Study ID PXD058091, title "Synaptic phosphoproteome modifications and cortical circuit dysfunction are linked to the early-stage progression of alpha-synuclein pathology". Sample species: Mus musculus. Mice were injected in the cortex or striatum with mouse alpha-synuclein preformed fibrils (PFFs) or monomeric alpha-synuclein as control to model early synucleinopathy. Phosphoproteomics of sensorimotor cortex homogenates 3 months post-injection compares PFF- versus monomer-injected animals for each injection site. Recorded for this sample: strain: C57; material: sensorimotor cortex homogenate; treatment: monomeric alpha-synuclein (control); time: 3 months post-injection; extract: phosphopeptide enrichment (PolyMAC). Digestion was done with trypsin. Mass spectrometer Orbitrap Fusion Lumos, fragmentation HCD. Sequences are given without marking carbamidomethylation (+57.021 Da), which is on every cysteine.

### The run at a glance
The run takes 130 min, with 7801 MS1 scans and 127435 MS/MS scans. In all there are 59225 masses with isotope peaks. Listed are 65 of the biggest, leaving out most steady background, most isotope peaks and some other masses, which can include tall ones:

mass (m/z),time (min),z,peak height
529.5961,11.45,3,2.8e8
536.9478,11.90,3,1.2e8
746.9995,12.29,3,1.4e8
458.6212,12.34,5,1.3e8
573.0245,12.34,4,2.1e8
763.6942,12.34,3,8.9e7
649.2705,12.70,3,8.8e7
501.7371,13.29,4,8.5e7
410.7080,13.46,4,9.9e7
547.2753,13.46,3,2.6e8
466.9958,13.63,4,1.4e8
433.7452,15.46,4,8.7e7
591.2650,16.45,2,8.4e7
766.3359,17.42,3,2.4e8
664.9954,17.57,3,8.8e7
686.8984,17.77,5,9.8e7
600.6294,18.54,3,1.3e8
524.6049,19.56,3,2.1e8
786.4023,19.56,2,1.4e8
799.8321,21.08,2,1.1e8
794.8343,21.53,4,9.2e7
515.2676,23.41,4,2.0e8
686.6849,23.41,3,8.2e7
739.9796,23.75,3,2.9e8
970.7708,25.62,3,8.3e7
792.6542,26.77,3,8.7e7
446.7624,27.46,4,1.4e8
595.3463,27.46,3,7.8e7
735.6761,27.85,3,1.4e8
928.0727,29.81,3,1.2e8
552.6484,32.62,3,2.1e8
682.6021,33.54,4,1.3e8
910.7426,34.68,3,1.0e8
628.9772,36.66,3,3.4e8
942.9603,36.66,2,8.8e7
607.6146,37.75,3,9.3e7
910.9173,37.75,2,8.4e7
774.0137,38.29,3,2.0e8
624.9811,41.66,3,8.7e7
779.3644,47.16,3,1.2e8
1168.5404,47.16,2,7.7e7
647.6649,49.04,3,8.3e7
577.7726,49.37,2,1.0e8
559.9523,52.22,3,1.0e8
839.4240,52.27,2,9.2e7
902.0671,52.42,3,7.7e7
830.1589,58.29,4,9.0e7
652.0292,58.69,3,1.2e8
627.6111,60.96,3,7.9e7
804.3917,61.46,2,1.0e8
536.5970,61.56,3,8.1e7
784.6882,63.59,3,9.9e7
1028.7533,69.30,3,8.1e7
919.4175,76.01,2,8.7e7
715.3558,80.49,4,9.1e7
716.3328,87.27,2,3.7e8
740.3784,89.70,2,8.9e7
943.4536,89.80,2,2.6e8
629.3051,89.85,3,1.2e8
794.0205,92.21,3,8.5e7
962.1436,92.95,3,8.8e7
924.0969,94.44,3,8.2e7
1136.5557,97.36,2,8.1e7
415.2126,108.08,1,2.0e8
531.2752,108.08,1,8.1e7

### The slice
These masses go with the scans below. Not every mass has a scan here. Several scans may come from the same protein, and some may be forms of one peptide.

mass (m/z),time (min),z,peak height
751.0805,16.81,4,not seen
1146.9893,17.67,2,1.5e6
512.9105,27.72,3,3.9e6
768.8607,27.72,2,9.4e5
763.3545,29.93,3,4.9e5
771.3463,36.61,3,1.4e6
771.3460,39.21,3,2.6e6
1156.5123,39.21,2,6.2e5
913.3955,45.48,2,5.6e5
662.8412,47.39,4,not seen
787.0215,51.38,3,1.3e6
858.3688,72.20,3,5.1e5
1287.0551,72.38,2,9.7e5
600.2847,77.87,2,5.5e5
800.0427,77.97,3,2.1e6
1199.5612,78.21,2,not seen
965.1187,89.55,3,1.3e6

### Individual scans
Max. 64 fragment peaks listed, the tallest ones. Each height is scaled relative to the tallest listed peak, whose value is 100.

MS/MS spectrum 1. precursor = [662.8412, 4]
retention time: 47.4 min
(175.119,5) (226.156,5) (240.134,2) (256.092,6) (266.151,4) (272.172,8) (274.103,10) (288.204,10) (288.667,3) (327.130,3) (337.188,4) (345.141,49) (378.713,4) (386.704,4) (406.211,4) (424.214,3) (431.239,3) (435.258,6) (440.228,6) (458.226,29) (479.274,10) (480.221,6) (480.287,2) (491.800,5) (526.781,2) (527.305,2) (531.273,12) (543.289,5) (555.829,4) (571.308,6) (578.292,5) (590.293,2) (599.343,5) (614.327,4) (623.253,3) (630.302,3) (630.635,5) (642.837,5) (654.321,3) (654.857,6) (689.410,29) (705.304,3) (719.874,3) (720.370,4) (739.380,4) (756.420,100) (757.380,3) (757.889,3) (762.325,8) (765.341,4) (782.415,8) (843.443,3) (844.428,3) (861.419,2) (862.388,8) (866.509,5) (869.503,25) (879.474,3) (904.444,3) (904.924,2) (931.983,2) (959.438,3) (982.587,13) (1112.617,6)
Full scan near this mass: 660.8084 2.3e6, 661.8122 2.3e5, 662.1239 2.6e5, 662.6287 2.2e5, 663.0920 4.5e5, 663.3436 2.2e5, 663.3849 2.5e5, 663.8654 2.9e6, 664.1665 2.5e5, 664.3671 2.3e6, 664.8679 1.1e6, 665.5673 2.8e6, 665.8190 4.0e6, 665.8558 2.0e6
Peptide: RAPPGPLPPAASPGPPAAS(ph)PPAAPSSPR (probable, 85%); or none of these (outside chance, 15%)
Source protein: Potassium/sodium hyperpolarization-activated cyclic nucleotide-gated channel 2 (Hcn2, O88703)
Interpreted peaks:
(175.119,5) [y1] (226.156,5) [?] (240.134,2) [?] (256.092,6) [?] (266.151,4) [?] (272.172,8) [y2] (274.103,10) [?] (288.204,10) [?] (288.667,3) [b6^2] (327.130,3) [?] (337.188,4) [?] (345.141,49) [?] (378.713,4) [?] (386.704,4) [?] (406.211,4) [?] (424.214,3) [?] (431.239,3) [?] (435.258,6) [?] (440.228,6) [?] (458.226,29) [?] (479.274,10) [b5] (480.221,6) [?] (480.287,2) [?] (491.800,5) [?] (526.781,2) [?] (527.305,2) [?] (531.273,12) [?] (543.289,5) [y5] (555.829,4) [?] (571.308,6) [?] (578.292,5) [?] (590.293,2) [?] (599.343,5) [?] (614.327,4) [y6] (623.253,3) [?] (630.302,3) [?] (630.635,5) [?] (642.837,5) [y14-H3PO4^2] (654.321,3) [?] (654.857,6) [?] (689.410,29) [b7] (705.304,3) [?] (719.874,3) [y16-H3PO4^2] (720.370,4) [y16-H3PO4^2+i] (739.380,4) [?] (756.420,100) [?] (757.380,3) [?] (757.889,3) [?] (762.325,8) [?] (765.341,4) [?] (782.415,8) [y8] (843.443,3) [?] (844.428,3) [?] (861.419,2) [?] (862.388,8) [?] (866.509,5) [?] (869.503,25) [?] (879.474,3) [y9] (904.444,3) [?] (904.924,2) [?] (931.983,2) [?] (959.438,3) [?] (982.587,13) [?] (1112.617,6) [b12]

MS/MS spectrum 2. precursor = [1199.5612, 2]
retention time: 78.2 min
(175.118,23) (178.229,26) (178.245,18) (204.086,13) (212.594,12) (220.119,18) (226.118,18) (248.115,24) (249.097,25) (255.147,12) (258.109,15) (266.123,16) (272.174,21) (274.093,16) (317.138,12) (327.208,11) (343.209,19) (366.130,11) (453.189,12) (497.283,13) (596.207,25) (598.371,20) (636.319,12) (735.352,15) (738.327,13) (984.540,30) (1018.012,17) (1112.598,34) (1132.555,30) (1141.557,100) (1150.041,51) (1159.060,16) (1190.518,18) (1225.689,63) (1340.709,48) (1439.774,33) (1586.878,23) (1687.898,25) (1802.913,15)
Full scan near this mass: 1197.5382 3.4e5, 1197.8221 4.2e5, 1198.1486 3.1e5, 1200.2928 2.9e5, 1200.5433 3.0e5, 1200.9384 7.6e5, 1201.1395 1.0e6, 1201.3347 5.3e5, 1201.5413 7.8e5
Peptide: QHS(ph)YDTFVDLQKEEAALAPR (probable, 85%); or QHSY(ph)DTFVDLQKEEAALAPR (outside chance, 10%)
The doubt is over which residue is modified.
Source protein: Glutamate receptor ionotropic, NMDA 2B (Grin2b, Q01097)
Interpreted peaks, assuming the first:
(175.118,23) [y1] (178.229,26) [?] (178.245,18) [?] (204.086,13) [?] (212.594,12) [?] (220.119,18) [?] (226.118,18) [?] (248.115,24) [b2-H2O] (249.097,25) [b2-NH3] (255.147,12) [y2-NH3] (258.109,15) [?] (266.123,16) [b2] (272.174,21) [y2] (274.093,16) [?] (317.138,12) [?] (327.208,11) [?] (343.209,19) [y3] (366.130,11) [?] (453.189,12) [?] (497.283,13) [?] (596.207,25) [?] (598.371,20) [y6] (636.319,12) [?] (735.352,15) [?] (738.327,13) [?] (984.540,30) [y9] (1018.012,17) [y18-H3PO4^2] (1112.598,34) [y10] (1132.555,30) [?] (1141.557,100) [?] (1150.041,51) [?] (1159.060,16) [?] (1190.518,18) [?] (1225.689,63) [y11] (1340.709,48) [y12] (1439.774,33) [y13] (1586.878,23) [y14] (1687.898,25) [y15] (1802.913,15) [y16]

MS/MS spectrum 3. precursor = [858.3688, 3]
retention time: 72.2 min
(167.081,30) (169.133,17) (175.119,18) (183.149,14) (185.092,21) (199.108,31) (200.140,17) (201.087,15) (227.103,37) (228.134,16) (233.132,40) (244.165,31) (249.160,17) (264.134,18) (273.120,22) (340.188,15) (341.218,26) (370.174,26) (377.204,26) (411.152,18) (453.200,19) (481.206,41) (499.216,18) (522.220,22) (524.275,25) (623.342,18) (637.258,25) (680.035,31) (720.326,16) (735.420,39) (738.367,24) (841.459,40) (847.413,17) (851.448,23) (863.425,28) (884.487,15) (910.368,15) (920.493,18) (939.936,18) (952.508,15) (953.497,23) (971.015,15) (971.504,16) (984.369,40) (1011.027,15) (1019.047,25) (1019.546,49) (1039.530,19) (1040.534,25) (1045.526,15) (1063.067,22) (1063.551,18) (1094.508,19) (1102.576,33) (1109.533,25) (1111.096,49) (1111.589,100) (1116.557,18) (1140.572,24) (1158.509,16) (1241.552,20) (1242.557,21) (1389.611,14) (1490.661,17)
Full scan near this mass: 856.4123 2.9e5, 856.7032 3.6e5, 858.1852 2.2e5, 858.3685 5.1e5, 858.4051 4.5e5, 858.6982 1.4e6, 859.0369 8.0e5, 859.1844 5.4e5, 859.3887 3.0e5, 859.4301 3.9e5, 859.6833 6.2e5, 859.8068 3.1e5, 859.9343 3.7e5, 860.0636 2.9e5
Peptide: EPSGQPEDS(ph)PEAETSTLDVFTEK (probable, 85%); or none of these (outside chance, 15%)
Source protein: Phosphofurin acidic cluster sorting protein 2 (Pacs2, Q3V3Q7)
Interpreted peaks:
(167.081,30) [?] (169.133,17) [?] (175.119,18) [?] (183.149,14) [?] (185.092,21) [?] (199.108,31) [a2] (200.140,17) [?] (201.087,15) [?] (227.103,37) [b2] (228.134,16) [?] (233.132,40) [?] (244.165,31) [?] (249.160,17) [?] (264.134,18) [?] (273.120,22) [?] (340.188,15) [?] (341.218,26) [?] (370.174,26) [?] (377.204,26) [y3] (411.152,18) [?] (453.200,19) [?] (481.206,41) [b5-H2O] (499.216,18) [b5] (522.220,22) [?] (524.275,25) [y4] (623.342,18) [y5] (637.258,25) [?] (680.035,31) [?] (720.326,16) [?] (735.420,39) [?] (738.367,24) [y6] (841.459,40) [?] (847.413,17) [?] (851.448,23) [y7] (863.425,28) [?] (884.487,15) [?] (910.368,15) [?] (920.493,18) [?] (939.936,18) [?] (952.508,15) [y8] (953.497,23) [?] (971.015,15) [?] (971.504,16) [?] (984.369,40) [?] (1011.027,15) [?] (1019.047,25) [?] (1019.546,49) [?] (1039.530,19) [y9] (1040.534,25) [y9+i] (1045.526,15) [?] (1063.067,22) [?] (1063.551,18) [?] (1094.508,19) [?] (1102.576,33) [?] (1109.533,25) [?] (1111.096,49) [?] (1111.589,100) [?] (1116.557,18) [?] (1140.572,24) [y10] (1158.509,16) [?] (1241.552,20) [?] (1242.557,21) [?] (1389.611,14) [?] (1490.661,17) [?]

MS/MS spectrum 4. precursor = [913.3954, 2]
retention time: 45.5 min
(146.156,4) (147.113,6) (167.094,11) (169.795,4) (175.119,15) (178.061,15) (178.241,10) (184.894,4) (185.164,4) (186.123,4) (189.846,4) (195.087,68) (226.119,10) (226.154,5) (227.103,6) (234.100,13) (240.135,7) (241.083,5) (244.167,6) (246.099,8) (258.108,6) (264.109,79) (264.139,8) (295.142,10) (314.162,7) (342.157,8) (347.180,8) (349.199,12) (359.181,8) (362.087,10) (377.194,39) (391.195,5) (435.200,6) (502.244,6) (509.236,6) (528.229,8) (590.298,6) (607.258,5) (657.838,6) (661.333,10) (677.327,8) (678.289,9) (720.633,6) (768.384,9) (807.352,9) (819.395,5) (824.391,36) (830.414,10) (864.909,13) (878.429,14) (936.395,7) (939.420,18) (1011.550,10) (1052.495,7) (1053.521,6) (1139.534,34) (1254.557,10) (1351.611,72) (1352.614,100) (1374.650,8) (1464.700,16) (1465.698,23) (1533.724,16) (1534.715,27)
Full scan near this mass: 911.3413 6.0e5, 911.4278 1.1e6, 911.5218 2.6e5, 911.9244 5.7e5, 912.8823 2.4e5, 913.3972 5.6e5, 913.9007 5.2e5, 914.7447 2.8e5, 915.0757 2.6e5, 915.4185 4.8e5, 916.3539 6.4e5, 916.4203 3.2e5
Peptide: GHS(ph)LSGQDTEGKPM(ox)SAK (favoured, 70%); or none of these (outside chance, 30%)
Source protein: Laidx (Gm61593, A0A6B9UF22), if the peptide is right
Interpreted peaks:
(146.156,4) [?] (147.113,6) [y1] (167.094,11) [a2] (169.795,4) [?] (175.119,15) [?] (178.061,15) [?] (178.241,10) [?] (184.894,4) [?] (185.164,4) [?] (186.123,4) [?] (189.846,4) [?] (195.087,68) [b2] (226.119,10) [?] (226.154,5) [?] (227.103,6) [?] (234.100,13) [?] (240.135,7) [?] (241.083,5) [?] (244.167,6) [?] (246.099,8) [?] (258.108,6) [?] (264.109,79) [b3-H3PO4] (264.139,8) [?] (295.142,10) [?] (314.162,7) [?] (342.157,8) [?] (347.180,8) [?] (349.199,12) [?] (359.181,8) [?] (362.087,10) [b3] (377.194,39) [b4-H3PO4] (391.195,5) [?] (435.200,6) [?] (502.244,6) [?] (509.236,6) [?] (528.229,8) [?] (590.298,6) [?] (607.258,5) [?] (657.838,6) [?] (661.333,10) [?] (677.327,8) [?] (678.289,9) [?] (720.633,6) [?] (768.384,9) [?] (807.352,9) [y15-H2O^2] (819.395,5) [?] (824.391,36) [?] (830.414,10) [?] (864.909,13) [?] (878.429,14) [?] (936.395,7) [?] (939.420,18) [?] (1011.550,10) [?] (1052.495,7) [?] (1053.521,6) [?] (1139.534,34) [?] (1254.557,10) [?] (1351.611,72) [y13] (1352.614,100) [y13+i] (1374.650,8) [?] (1464.700,16) [y14] (1465.698,23) [y14+i] (1533.724,16) [y15-H3PO4] (1534.715,27) [y15-H3PO4+i]

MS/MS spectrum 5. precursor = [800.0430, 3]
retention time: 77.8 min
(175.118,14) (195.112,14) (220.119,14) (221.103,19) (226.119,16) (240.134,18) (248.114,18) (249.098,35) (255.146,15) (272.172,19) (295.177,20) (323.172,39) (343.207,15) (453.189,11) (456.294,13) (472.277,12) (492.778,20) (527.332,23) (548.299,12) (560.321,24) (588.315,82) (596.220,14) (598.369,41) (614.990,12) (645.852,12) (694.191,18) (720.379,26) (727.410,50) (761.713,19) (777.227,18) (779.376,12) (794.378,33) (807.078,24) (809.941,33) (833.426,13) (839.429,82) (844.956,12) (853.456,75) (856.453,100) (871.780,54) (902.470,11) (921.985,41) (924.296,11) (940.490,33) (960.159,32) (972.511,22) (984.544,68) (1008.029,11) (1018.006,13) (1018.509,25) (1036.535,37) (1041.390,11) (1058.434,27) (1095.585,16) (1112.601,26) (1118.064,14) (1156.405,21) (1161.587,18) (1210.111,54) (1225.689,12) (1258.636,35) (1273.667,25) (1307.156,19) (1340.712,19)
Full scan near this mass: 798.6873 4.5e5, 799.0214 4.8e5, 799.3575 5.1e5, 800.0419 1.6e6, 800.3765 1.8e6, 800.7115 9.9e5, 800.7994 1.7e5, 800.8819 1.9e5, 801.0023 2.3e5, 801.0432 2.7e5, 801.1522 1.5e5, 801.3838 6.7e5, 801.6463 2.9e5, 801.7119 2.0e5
Same neutral mass as scan 2, at another charge and at about the same time. Shared peaks include scan 2's y1, y2, y3, y6, y9, y10, y11 and y12.
Peptide: QHS(ph)YDTFVDLQKEEAALAPR (uncertain, 60%); or QHSYDT(ph)FVDLQKEEAALAPR (outside chance, 25%); or QHSY(ph)DTFVDLQKEEAALAPR (outside chance, 15%)
The doubt is over which residue is modified.
Source protein: Glutamate receptor ionotropic, NMDA 2B (Grin2b, Q01097)
Interpreted peaks, assuming the first:
(175.118,14) [y1] (195.112,14) [?] (220.119,14) [?] (221.103,19) [?] (226.119,16) [?] (240.134,18) [?] (248.114,18) [b2-H2O] (249.098,35) [b2-NH3] (255.146,15) [y2-NH3] (272.172,19) [y2] (295.177,20) [?] (323.172,39) [?] (343.207,15) [y3] (453.189,11) [?] (456.294,13) [y4] (472.277,12) [?] (492.778,20) [y9^2] (527.332,23) [y5] (548.299,12) [y10-NH3^2] (560.321,24) [?] (588.315,82) [?] (596.220,14) [?] (598.369,41) [y6] (614.990,12) [?] (645.852,12) [?] (694.191,18) [b5-NH3] (720.379,26) [?] (727.410,50) [y7] (761.713,19) [?] (777.227,18) [?] (779.376,12) [?] (794.378,33) [precursor-NH3^3] (807.078,24) [?] (809.941,33) [?] (833.426,13) [?] (839.429,82) [y8-NH3] (844.956,12) [?] (853.456,75) [?] (856.453,100) [y8] (871.780,54) [?] (902.470,11) [?] (921.985,41) [?] (924.296,11) [?] (940.490,33) [?] (960.159,32) [?] (972.511,22) [?] (984.544,68) [y9] (1008.029,11) [?] (1018.006,13) [y18-H3PO4^2] (1018.509,25) [y18-H3PO4^2+i] (1036.535,37) [?] (1041.390,11) [?] (1058.434,27) [?] (1095.585,16) [y10-NH3] (1112.601,26) [y10] (1118.064,14) [?] (1156.405,21) [b9-NH3] (1161.587,18) [?] (1210.111,54) [?] (1225.689,12) [y11] (1258.636,35) [?] (1273.667,25) [?] (1307.156,19) [?] (1340.712,19) [y12]

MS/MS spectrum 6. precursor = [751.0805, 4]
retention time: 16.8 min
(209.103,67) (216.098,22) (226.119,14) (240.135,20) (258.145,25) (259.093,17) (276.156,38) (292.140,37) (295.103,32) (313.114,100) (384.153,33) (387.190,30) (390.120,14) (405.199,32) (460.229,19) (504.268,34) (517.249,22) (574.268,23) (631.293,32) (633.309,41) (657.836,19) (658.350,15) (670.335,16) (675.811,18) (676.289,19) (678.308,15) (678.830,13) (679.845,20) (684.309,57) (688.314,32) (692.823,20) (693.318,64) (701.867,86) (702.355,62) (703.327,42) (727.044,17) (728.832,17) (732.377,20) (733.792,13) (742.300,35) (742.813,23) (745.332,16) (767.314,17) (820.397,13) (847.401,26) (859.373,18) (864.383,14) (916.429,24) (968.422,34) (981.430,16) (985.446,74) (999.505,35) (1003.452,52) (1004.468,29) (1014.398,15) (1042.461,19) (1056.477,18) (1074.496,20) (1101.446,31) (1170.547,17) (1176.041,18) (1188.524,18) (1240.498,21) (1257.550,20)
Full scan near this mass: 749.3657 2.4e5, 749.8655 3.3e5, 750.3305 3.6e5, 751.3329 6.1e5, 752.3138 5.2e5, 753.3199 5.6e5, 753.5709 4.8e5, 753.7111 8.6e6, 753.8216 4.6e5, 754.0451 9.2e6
Peptide: AHT(ph)PTPGIYM(ox)GRPTHSGGGGGGGGGGGGGGGGGGR (probable, 85%); or none of these (outside chance, 15%)
Source protein: a variant or close relative of Transformer-2 protein homolog alpha (Tra2a, Q6PFR5)
Interpreted peaks:
(209.103,67) [b2] (216.098,22) [?] (226.119,14) [?] (240.135,20) [?] (258.145,25) [?] (259.093,17) [?] (276.156,38) [?] (292.140,37) [b3-H3PO4] (295.103,32) [?] (313.114,100) [?] (384.153,33) [?] (387.190,30) [?] (390.120,14) [b3] (405.199,32) [?] (460.229,19) [y6] (504.268,34) [?] (517.249,22) [y7] (574.268,23) [y8] (631.293,32) [y9] (633.309,41) [?] (657.836,19) [?] (658.350,15) [?] (670.335,16) [?] (675.811,18) [?] (676.289,19) [?] (678.308,15) [?] (678.830,13) [?] (679.845,20) [?] (684.309,57) [?] (688.314,32) [y10] (692.823,20) [?] (693.318,64) [?] (701.867,86) [?] (702.355,62) [?] (703.327,42) [?] (727.044,17) [?] (728.832,17) [?] (732.377,20) [?] (733.792,13) [?] (742.300,35) [b7] (742.813,23) [?] (745.332,16) [y11] (767.314,17) [?] (820.397,13) [?] (847.401,26) [?] (859.373,18) [y13] (864.383,14) [?] (916.429,24) [?] (968.422,34) [?] (981.430,16) [?] (985.446,74) [?] (999.505,35) [?] (1003.452,52) [?] (1004.468,29) [?] (1014.398,15) [?] (1042.461,19) [?] (1056.477,18) [?] (1074.496,20) [?] (1101.446,31) [?] (1170.547,17) [?] (1176.041,18) [?] (1188.524,18) [?] (1240.498,21) [?] (1257.550,20) [?]

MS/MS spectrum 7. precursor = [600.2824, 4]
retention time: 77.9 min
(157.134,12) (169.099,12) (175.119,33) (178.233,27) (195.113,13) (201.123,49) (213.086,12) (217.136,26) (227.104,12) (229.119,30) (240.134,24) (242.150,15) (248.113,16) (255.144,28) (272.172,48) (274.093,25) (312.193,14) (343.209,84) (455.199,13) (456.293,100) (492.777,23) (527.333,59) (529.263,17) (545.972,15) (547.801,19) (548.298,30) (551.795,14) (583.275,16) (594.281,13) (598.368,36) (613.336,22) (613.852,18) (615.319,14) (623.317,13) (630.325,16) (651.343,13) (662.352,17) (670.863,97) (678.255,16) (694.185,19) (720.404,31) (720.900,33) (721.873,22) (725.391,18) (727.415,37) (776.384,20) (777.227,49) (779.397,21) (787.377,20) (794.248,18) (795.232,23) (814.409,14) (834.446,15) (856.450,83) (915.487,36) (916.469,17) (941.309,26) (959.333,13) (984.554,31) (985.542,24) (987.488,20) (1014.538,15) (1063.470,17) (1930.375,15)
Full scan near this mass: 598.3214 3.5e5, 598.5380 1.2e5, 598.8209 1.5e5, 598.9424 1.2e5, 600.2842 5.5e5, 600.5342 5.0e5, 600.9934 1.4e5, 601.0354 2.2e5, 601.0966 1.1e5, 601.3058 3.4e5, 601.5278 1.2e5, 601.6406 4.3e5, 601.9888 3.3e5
Same neutral mass as scan 2, at another charge and at about the same time. A modification may sit on another residue here, which would move the fragments between the two sites. Shared peaks include that scan's y1, y2, y3, y6 and y9.
Peptide: QHSY(ph)DTFVDLQKEEAALAPR (favoured, 80%); or QHS(ph)YDTFVDLQKEEAALAPR (outside chance, 15%)
The doubt is over which residue is modified.
Source protein: Glutamate receptor ionotropic, NMDA 2B (Grin2b, Q01097)
Interpreted peaks, assuming the first:
(157.134,12) [?] (169.099,12) [AP internal] (175.119,33) [y1] (178.233,27) [?] (195.113,13) [?] (201.123,49) [DL-CO internal] (213.086,12) [?] (217.136,26) [?] (227.104,12) [?] (229.119,30) [DL internal] (240.134,24) [?] (242.150,15) [LQ internal] (248.113,16) [b2-H2O] (255.144,28) [y2-NH3] (272.172,48) [y2] (274.093,25) [?] (312.193,14) [?] (343.209,84) [y3] (455.199,13) [?] (456.293,100) [y4] (492.777,23) [y9^2] (527.333,59) [y5] (529.263,17) [?] (545.972,15) [?] (547.801,19) [y10-H2O^2] (548.298,30) [y10-NH3^2] (551.795,14) [?] (583.275,16) [?] (594.281,13) [?] (598.368,36) [y6] (613.336,22) [?] (613.852,18) [?] (615.319,14) [?] (623.317,13) [?] (630.325,16) [?] (651.343,13) [?] (662.352,17) [y12-NH3^2] (670.863,97) [y12^2] (678.255,16) [?] (694.185,19) [b5-NH3] (720.404,31) [y13^2] (720.900,33) [y13^2+i] (721.873,22) [?] (725.391,18) [?] (727.415,37) [y7] (776.384,20) [?] (777.227,49) [?] (779.397,21) [?] (787.377,20) [?] (794.248,18) [b6-H2O] (795.232,23) [b6-NH3] (814.409,14) [?] (834.446,15) [?] (856.450,83) [y8] (915.487,36) [?] (916.469,17) [?] (941.309,26) [b7-H2O] (959.333,13) [b7] (984.554,31) [y9] (985.542,24) [?] (987.488,20) [?] (1014.538,15) [?] (1063.470,17) [?] (1930.375,15) [?]

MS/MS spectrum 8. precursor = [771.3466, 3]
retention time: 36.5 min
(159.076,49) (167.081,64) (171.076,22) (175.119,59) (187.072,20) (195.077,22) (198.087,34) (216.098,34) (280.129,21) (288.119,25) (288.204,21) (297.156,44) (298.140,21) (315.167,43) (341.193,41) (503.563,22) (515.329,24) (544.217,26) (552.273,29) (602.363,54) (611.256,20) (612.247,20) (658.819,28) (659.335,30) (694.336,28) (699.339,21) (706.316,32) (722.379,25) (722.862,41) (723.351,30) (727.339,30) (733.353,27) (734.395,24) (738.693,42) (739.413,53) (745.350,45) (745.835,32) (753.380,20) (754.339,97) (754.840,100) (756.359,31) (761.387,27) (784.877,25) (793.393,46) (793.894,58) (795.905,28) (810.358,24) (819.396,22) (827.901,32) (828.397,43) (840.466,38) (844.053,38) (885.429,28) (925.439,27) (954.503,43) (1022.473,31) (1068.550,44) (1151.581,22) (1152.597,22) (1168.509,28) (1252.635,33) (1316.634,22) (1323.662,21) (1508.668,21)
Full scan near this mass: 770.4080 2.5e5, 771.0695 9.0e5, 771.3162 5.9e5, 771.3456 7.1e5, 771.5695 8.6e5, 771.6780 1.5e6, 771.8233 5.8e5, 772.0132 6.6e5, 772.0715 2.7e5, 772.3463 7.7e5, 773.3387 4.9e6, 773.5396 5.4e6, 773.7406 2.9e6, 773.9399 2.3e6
Peptide: QSVMNS(ph)PTATM(ox)NNTHSNILR (secure, 99%)
Source protein: Glutamate receptor ionotropic, NMDA 2B (Grin2b, Q01097)
Interpreted peaks:
(159.076,49) [?] (167.081,64) [?] (171.076,22) [?] (175.119,59) [y1] (187.072,20) [?] (195.077,22) [?] (198.087,34) [b2-H2O] (216.098,34) [b2] (280.129,21) [?] (288.119,25) [?] (288.204,21) [y2] (297.156,44) [b3-H2O] (298.140,21) [b3-NH3] (315.167,43) [b3] (341.193,41) [?] (503.563,22) [?] (515.329,24) [y4] (544.217,26) [?] (552.273,29) [?] (602.363,54) [y5] (611.256,20) [?] (612.247,20) [?] (658.819,28) [y11^2] (659.335,30) [?] (694.336,28) [y12^2] (699.339,21) [?] (706.316,32) [?] (722.379,25) [?] (722.862,41) [?] (723.351,30) [?] (727.339,30) [?] (733.353,27) [?] (734.395,24) [?] (738.693,42) [precursor-H3PO4^3] (739.413,53) [y6] (745.350,45) [?] (745.835,32) [?] (753.380,20) [?] (754.339,97) [?] (754.840,100) [?] (756.359,31) [?] (761.387,27) [y14-CH4SO^2] (784.877,25) [y14-NH3^2] (793.393,46) [y14^2] (793.894,58) [y14^2+i] (795.905,28) [?] (810.358,24) [?] (819.396,22) [?] (827.901,32) [y15-H3PO4^2] (828.397,43) [y15-H3PO4^2+i] (840.466,38) [y7] (844.053,38) [?] (885.429,28) [?] (925.439,27) [?] (954.503,43) [y8] (1022.473,31) [?] (1068.550,44) [y9] (1151.581,22) [?] (1152.597,22) [?] (1168.509,28) [?] (1252.635,33) [y11-CH4SO] (1316.634,22) [y11] (1323.662,21) [?] (1508.668,21) [?]

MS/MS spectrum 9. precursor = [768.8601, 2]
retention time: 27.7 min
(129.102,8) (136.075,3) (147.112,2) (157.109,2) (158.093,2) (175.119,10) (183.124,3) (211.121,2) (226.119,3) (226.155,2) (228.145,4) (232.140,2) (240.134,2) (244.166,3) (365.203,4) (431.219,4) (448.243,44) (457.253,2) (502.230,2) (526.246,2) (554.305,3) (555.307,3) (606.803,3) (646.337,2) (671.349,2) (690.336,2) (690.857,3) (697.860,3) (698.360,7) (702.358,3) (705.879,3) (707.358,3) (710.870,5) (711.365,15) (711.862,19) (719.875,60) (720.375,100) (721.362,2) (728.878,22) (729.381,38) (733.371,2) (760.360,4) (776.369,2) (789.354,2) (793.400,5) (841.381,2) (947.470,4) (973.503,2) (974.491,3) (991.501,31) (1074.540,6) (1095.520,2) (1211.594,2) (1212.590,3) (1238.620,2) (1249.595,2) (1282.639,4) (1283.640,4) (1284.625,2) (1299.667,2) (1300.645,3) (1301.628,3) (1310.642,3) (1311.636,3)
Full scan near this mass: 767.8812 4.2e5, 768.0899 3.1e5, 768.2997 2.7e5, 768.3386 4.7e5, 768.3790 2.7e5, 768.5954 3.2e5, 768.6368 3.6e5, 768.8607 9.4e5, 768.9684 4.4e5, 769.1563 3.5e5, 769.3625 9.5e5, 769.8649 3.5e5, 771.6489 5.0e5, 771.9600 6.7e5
Peptide: RAHT(ph)PTPGIYMGR (secure, 99%)
Source protein: Transformer-2 protein homolog alpha (Tra2a, Q6PFR5)
Interpreted peaks:
(129.102,8) [?] (136.075,3) [immonium Y] (147.112,2) [?] (157.109,2) [y1-H2O] (158.093,2) [y1-NH3] (175.119,10) [y1] (183.124,3) [?] (211.121,2) [b2-NH3] (226.119,3) [?] (226.155,2) [?] (228.145,4) [b2] (232.140,2) [y2] (240.134,2) [?] (244.166,3) [?] (365.203,4) [b3] (431.219,4) [?] (448.243,44) [b4-H3PO4] (457.253,2) [b9-H3PO4^2] (502.230,2) [?] (526.246,2) [y4] (554.305,3) [?] (555.307,3) [?] (606.803,3) [?] (646.337,2) [b6-H3PO4] (671.349,2) [?] (690.336,2) [?] (690.857,3) [?] (697.860,3) [?] (698.360,7) [?] (702.358,3) [?] (705.879,3) [?] (707.358,3) [?] (710.870,5) [?] (711.365,15) [?] (711.862,19) [?] (719.875,60) [precursor-H3PO4^2] (720.375,100) [precursor-H3PO4^2+i] (721.362,2) [?] (728.878,22) [?] (729.381,38) [?] (733.371,2) [?] (760.360,4) [?] (776.369,2) [y7-NH3] (789.354,2) [?] (793.400,5) [y7] (841.381,2) [b7] (947.470,4) [?] (973.503,2) [y9-H2O] (974.491,3) [?] (991.501,31) [y9] (1074.540,6) [y10-H3PO4] (1095.520,2) [?] (1211.594,2) [y11-H3PO4] (1212.590,3) [y11-H3PO4+i] (1238.620,2) [?] (1249.595,2) [?] (1282.639,4) [y12-H3PO4] (1283.640,4) [y12-H3PO4+i] (1284.625,2) [?] (1299.667,2) [?] (1300.645,3) [?] (1301.628,3) [?] (1310.642,3) [?] (1311.636,3) [?]

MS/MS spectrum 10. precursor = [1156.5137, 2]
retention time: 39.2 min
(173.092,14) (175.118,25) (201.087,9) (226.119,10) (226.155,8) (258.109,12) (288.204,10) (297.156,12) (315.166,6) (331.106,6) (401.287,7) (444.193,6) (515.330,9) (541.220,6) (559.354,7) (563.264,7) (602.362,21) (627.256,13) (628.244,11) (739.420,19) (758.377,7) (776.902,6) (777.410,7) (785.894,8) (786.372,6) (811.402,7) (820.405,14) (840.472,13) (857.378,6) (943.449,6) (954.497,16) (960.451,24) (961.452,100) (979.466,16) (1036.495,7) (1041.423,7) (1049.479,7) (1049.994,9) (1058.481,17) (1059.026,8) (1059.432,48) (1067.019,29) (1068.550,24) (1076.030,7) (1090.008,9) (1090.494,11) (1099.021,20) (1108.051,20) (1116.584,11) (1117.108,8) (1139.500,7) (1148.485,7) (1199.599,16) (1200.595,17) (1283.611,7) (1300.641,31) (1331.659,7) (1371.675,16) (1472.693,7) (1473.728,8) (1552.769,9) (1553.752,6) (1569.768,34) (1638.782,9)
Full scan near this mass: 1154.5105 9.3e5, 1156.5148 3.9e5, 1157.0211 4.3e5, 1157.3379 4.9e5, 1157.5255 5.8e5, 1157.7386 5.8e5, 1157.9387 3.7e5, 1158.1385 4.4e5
The same neutral mass as scan 8, in a different charge state, but 3 min later. A modification may sit on another residue here, which would move the fragments between the two sites. Recurring here: that scan's b3, y1, y2, y4, y5, y6, y7 and y9.
Peptide: QSVM(ox)NS(ph)PTATMNNTHSNILR (probable, 95%)
Source protein: Glutamate receptor ionotropic, NMDA 2B (Grin2b, Q01097)
Interpreted peaks:
(173.092,14) [?] (175.118,25) [y1] (201.087,9) [?] (226.119,10) [?] (226.155,8) [?] (258.109,12) [?] (288.204,10) [y2] (297.156,12) [b3-H2O] (315.166,6) [b3] (331.106,6) [?] (401.287,7) [y3] (444.193,6) [b4-H2O] (515.330,9) [y4] (541.220,6) [?] (559.354,7) [?] (563.264,7) [?] (602.362,21) [y5] (627.256,13) [?] (628.244,11) [?] (739.420,19) [y6] (758.377,7) [?] (776.902,6) [?] (777.410,7) [?] (785.894,8) [?] (786.372,6) [?] (811.402,7) [?] (820.405,14) [?] (840.472,13) [y7] (857.378,6) [?] (943.449,6) [?] (954.497,16) [?] (960.451,24) [?] (961.452,100) [?] (979.466,16) [?] (1036.495,7) [?] (1041.423,7) [?] (1049.479,7) [?] (1049.994,9) [?] (1058.481,17) [?] (1059.026,8) [?] (1059.432,48) [?] (1067.019,29) [?] (1068.550,24) [y9] (1076.030,7) [?] (1090.008,9) [?] (1090.494,11) [?] (1099.021,20) [?] (1108.051,20) [?] (1116.584,11) [?] (1117.108,8) [?] (1139.500,7) [?] (1148.485,7) [?] (1199.599,16) [y10] (1200.595,17) [y10+i] (1283.611,7) [y11-NH3] (1300.641,31) [y11] (1331.659,7) [?] (1371.675,16) [y12] (1472.693,7) [?] (1473.728,8) [?] (1552.769,9) [y14-NH3] (1553.752,6) [?] (1569.768,34) [y14] (1638.782,9) [y15-H3PO4]

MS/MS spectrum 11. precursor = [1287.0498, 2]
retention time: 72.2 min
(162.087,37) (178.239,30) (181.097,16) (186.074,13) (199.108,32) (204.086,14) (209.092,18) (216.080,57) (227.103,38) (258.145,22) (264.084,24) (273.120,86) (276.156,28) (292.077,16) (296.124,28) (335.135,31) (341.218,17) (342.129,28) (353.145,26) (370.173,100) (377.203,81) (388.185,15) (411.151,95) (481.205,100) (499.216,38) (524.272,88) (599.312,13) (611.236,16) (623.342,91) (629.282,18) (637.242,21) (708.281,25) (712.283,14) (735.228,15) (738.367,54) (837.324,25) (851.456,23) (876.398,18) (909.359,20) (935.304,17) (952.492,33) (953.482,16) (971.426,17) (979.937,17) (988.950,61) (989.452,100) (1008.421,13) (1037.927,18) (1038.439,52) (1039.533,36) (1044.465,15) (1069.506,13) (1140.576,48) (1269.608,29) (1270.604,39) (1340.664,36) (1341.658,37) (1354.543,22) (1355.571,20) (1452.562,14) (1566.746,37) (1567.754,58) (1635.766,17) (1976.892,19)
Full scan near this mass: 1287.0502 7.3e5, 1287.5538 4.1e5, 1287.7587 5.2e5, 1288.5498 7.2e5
Same neutral mass as scan 3, in a different charge state and at about the same time. Recurring here: that scan's y3, y4, y5, y6, y7, y8, y9 and y10.
Peptide: EPSGQPEDS(ph)PEAETSTLDVFTEK (secure, 99%)
Source protein: Phosphofurin acidic cluster sorting protein 2 (Pacs2, Q3V3Q7)
Interpreted peaks:
(162.087,37) [?] (178.239,30) [?] (181.097,16) [?] (186.074,13) [?] (199.108,32) [a2] (204.086,14) [?] (209.092,18) [b2-H2O] (216.080,57) [?] (227.103,38) [b2] (258.145,22) [y2-H2O] (264.084,24) [?] (273.120,86) [SGQ internal] (276.156,28) [y2] (292.077,16) [?] (296.124,28) [b3-H2O] (335.135,31) [?] (341.218,17) [?] (342.129,28) [PED internal] (353.145,26) [b4-H2O] (370.173,100) [PSGQ internal] (377.203,81) [y3] (388.185,15) [?] (411.151,95) [?] (481.205,100) [b5-H2O] (499.216,38) [b5] (524.272,88) [y4] (599.312,13) [?] (611.236,16) [?] (623.342,91) [y5] (629.282,18) [?] (637.242,21) [?] (708.281,25) [b7-NH3] (712.283,14) [?] (735.228,15) [PEDS(ph)PE internal] (738.367,54) [y6] (837.324,25) [?] (851.456,23) [y7] (876.398,18) [?] (909.359,20) [b9-H3PO4] (935.304,17) [?] (952.492,33) [y8] (953.482,16) [?] (971.426,17) [?] (979.937,17) [?] (988.950,61) [y18-H3PO4^2] (989.452,100) [y18-H3PO4^2+i] (1008.421,13) [?] (1037.927,18) [y18^2] (1038.439,52) [?] (1039.533,36) [y9] (1044.465,15) [?] (1069.506,13) [?] (1140.576,48) [y10] (1269.608,29) [y11] (1270.604,39) [y11+i] (1340.664,36) [y12] (1341.658,37) [y12+i] (1354.543,22) [?] (1355.571,20) [?] (1452.562,14) [?] (1566.746,37) [y14] (1567.754,58) [y14+i] (1635.766,17) [y15-H3PO4] (1976.892,19) [y18-H3PO4]

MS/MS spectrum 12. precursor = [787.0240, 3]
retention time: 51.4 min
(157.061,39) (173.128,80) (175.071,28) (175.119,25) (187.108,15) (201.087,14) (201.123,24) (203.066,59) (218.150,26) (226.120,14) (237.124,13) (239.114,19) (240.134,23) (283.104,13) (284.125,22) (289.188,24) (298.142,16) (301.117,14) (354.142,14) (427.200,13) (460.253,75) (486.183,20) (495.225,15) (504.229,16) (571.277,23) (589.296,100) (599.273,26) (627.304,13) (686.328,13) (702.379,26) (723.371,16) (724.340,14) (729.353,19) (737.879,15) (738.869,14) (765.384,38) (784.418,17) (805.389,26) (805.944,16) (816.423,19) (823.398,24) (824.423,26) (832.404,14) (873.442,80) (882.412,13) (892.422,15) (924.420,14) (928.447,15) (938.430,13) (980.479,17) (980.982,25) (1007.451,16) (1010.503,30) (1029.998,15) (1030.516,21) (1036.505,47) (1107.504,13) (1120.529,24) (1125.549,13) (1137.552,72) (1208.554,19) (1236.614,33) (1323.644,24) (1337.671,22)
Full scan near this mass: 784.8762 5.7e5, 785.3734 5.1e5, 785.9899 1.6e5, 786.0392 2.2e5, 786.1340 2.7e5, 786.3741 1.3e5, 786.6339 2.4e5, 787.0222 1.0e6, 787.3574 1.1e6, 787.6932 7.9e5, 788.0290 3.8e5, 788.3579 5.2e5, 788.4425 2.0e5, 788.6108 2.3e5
Peptide: SDVS(ph)DISTHTVTYGNIEGNAAK (favoured, 75%); or SDVSDIS(ph)THTVTYGNIEGNAAK (outside chance, 20%); or SDVSDIST(ph)HTVTYGNIEGNAAK (outside chance, 5%)
The doubt is over which residue is modified.
Source protein: Glutamate receptor ionotropic, NMDA 2B (Grin2b, Q01097)
Interpreted peaks, assuming the first:
(157.061,39) [?] (173.128,80) [?] (175.071,28) [a2] (175.119,25) [?] (187.108,15) [?] (201.087,14) [?] (201.123,24) [y2-NH3] (203.066,59) [b2] (218.150,26) [y2] (226.120,14) [?] (237.124,13) [?] (239.114,19) [TH internal] (240.134,23) [?] (283.104,13) [EGN-H2O internal] (284.125,22) [b3-H2O] (289.188,24) [y3] (298.142,16) [?] (301.117,14) [EGN internal] (354.142,14) [?] (427.200,13) [?] (460.253,75) [y5] (486.183,20) [b5-H3PO4] (495.225,15) [?] (504.229,16) [?] (571.277,23) [?] (589.296,100) [y6] (599.273,26) [b6-H3PO4] (627.304,13) [?] (686.328,13) [?] (702.379,26) [y7] (723.371,16) [?] (724.340,14) [?] (729.353,19) [y14-NH3^2] (737.879,15) [?] (738.869,14) [?] (765.384,38) [?] (784.418,17) [?] (805.389,26) [?] (805.944,16) [?] (816.423,19) [y8] (823.398,24) [y16-NH3^2] (824.423,26) [?] (832.404,14) [?] (873.442,80) [y9] (882.412,13) [?] (892.422,15) [?] (924.420,14) [?] (928.447,15) [?] (938.430,13) [?] (980.479,17) [y19-H3PO4^2] (980.982,25) [y19-H3PO4^2+i] (1007.451,16) [?] (1010.503,30) [?] (1029.998,15) [?] (1030.516,21) [?] (1036.505,47) [y10] (1107.504,13) [?] (1120.529,24) [y11-NH3] (1125.549,13) [?] (1137.552,72) [y11] (1208.554,19) [?] (1236.614,33) [y12] (1323.644,24) [?] (1337.671,22) [y13]

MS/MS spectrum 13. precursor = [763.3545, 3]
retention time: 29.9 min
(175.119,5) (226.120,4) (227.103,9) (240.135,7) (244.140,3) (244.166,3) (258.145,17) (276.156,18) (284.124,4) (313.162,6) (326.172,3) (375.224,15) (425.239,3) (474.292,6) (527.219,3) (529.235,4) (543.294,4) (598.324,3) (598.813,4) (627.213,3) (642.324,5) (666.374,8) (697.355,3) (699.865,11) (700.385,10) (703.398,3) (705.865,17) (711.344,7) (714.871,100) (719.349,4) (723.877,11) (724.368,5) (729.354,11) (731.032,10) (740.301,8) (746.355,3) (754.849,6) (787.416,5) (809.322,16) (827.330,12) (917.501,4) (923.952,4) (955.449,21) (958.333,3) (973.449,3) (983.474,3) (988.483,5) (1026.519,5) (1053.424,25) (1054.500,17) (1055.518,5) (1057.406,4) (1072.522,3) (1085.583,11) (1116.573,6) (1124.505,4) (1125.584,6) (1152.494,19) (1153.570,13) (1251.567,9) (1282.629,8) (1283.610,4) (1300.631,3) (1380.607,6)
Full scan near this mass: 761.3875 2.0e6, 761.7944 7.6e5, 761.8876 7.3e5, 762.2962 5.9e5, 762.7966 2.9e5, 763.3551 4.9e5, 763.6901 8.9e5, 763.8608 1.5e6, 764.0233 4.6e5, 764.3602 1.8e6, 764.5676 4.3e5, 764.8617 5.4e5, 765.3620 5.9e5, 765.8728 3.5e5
Peptide: ETGTEHS(ph)PGVQPADVKEVAEK (uncertain, 50%); or none of these (uncertain, 50%)
Source protein: Mth938 domain-containing protein (Aamdc, Q8R0P4), if the peptide is right
Interpreted peaks:
(175.119,5) [?] (226.120,4) [?] (227.103,9) [?] (240.135,7) [?] (244.140,3) [?] (244.166,3) [?] (258.145,17) [y2-H2O] (276.156,18) [y2] (284.124,4) [?] (313.162,6) [?] (326.172,3) [?] (375.224,15) [?] (425.239,3) [?] (474.292,6) [?] (527.219,3) [?] (529.235,4) [?] (543.294,4) [y10^2] (598.324,3) [y11-H2O^2] (598.813,4) [y11-NH3^2] (627.213,3) [?] (642.324,5) [?] (666.374,8) [?] (697.355,3) [?] (699.865,11) [?] (700.385,10) [?] (703.398,3) [y6] (705.865,17) [?] (711.344,7) [?] (714.871,100) [?] (719.349,4) [?] (723.877,11) [?] (724.368,5) [?] (729.354,11) [?] (731.032,10) [?] (740.301,8) [?] (746.355,3) [?] (754.849,6) [?] (787.416,5) [?] (809.322,16) [?] (827.330,12) [?] (917.501,4) [y8] (923.952,4) [?] (955.449,21) [?] (958.333,3) [b9-H2O] (973.449,3) [?] (983.474,3) [?] (988.483,5) [?] (1026.519,5) [?] (1053.424,25) [?] (1054.500,17) [?] (1055.518,5) [?] (1057.406,4) [b10-H2O] (1072.522,3) [?] (1085.583,11) [y10] (1116.573,6) [?] (1124.505,4) [?] (1125.584,6) [?] (1152.494,19) [?] (1153.570,13) [?] (1251.567,9) [?] (1282.629,8) [?] (1283.610,4) [?] (1300.631,3) [?] (1380.607,6) [?]

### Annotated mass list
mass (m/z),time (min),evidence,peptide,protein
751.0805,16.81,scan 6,AHT(ph)PTPGIYM(ox)GRPTHSGGGGGGGGGGGGGGGGGGR,a variant or close relative of Tra2a
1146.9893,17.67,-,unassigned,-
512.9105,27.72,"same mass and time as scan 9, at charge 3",RAHT(ph)PTPGIYMGR,Tra2a
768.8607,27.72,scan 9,RAHT(ph)PTPGIYMGR,Tra2a
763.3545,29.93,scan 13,ETGTEHS(ph)PGVQPADVKEVAEK (uncertain),"Aamdc, if the peptide is right"
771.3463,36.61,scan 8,QSVMNS(ph)PTATM(ox)NNTHSNILR,Grin2b
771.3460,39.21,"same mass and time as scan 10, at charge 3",QSVM(ox)NS(ph)PTATMNNTHSNILR,Grin2b
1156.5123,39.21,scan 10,QSVM(ox)NS(ph)PTATMNNTHSNILR,Grin2b
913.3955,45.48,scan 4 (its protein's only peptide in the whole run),GHS(ph)LSGQDTEGKPM(ox)SAK (uncertain),"Laidx (A0A6B9UF22), if the peptide is right (rests on one peptide)"
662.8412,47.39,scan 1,RAPPGPLPPAASPGPPAAS(ph)PPAAPSSPR,Hcn2
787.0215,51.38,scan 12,SDVS(ph)DISTHTVTYGNIEGNAAK (site uncertain),Grin2b
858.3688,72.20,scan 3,EPSGQPEDS(ph)PEAETSTLDVFTEK,Pacs2
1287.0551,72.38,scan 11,EPSGQPEDS(ph)PEAETSTLDVFTEK,Pacs2
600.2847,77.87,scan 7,QHSY(ph)DTFVDLQKEEAALAPR (site uncertain),Grin2b
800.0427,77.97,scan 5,QHS(ph)YDTFVDLQKEEAALAPR (site uncertain),Grin2b
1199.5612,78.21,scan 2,QHS(ph)YDTFVDLQKEEAALAPR (site uncertain),Grin2b
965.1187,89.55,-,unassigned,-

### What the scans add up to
- Scans 2, 5, 7, 8, 10 and 12: 3 peptides of Glutamate receptor ionotropic, NMDA 2B (Grin2b, Q01097). These scans cover residues 881-900, 1058-1079 and 1301-1320 of its 1482 residues.
- Scans 6 and 9: 2 peptides of Transformer-2 protein homolog alpha (Tra2a, Q6PFR5) or of its close relatives.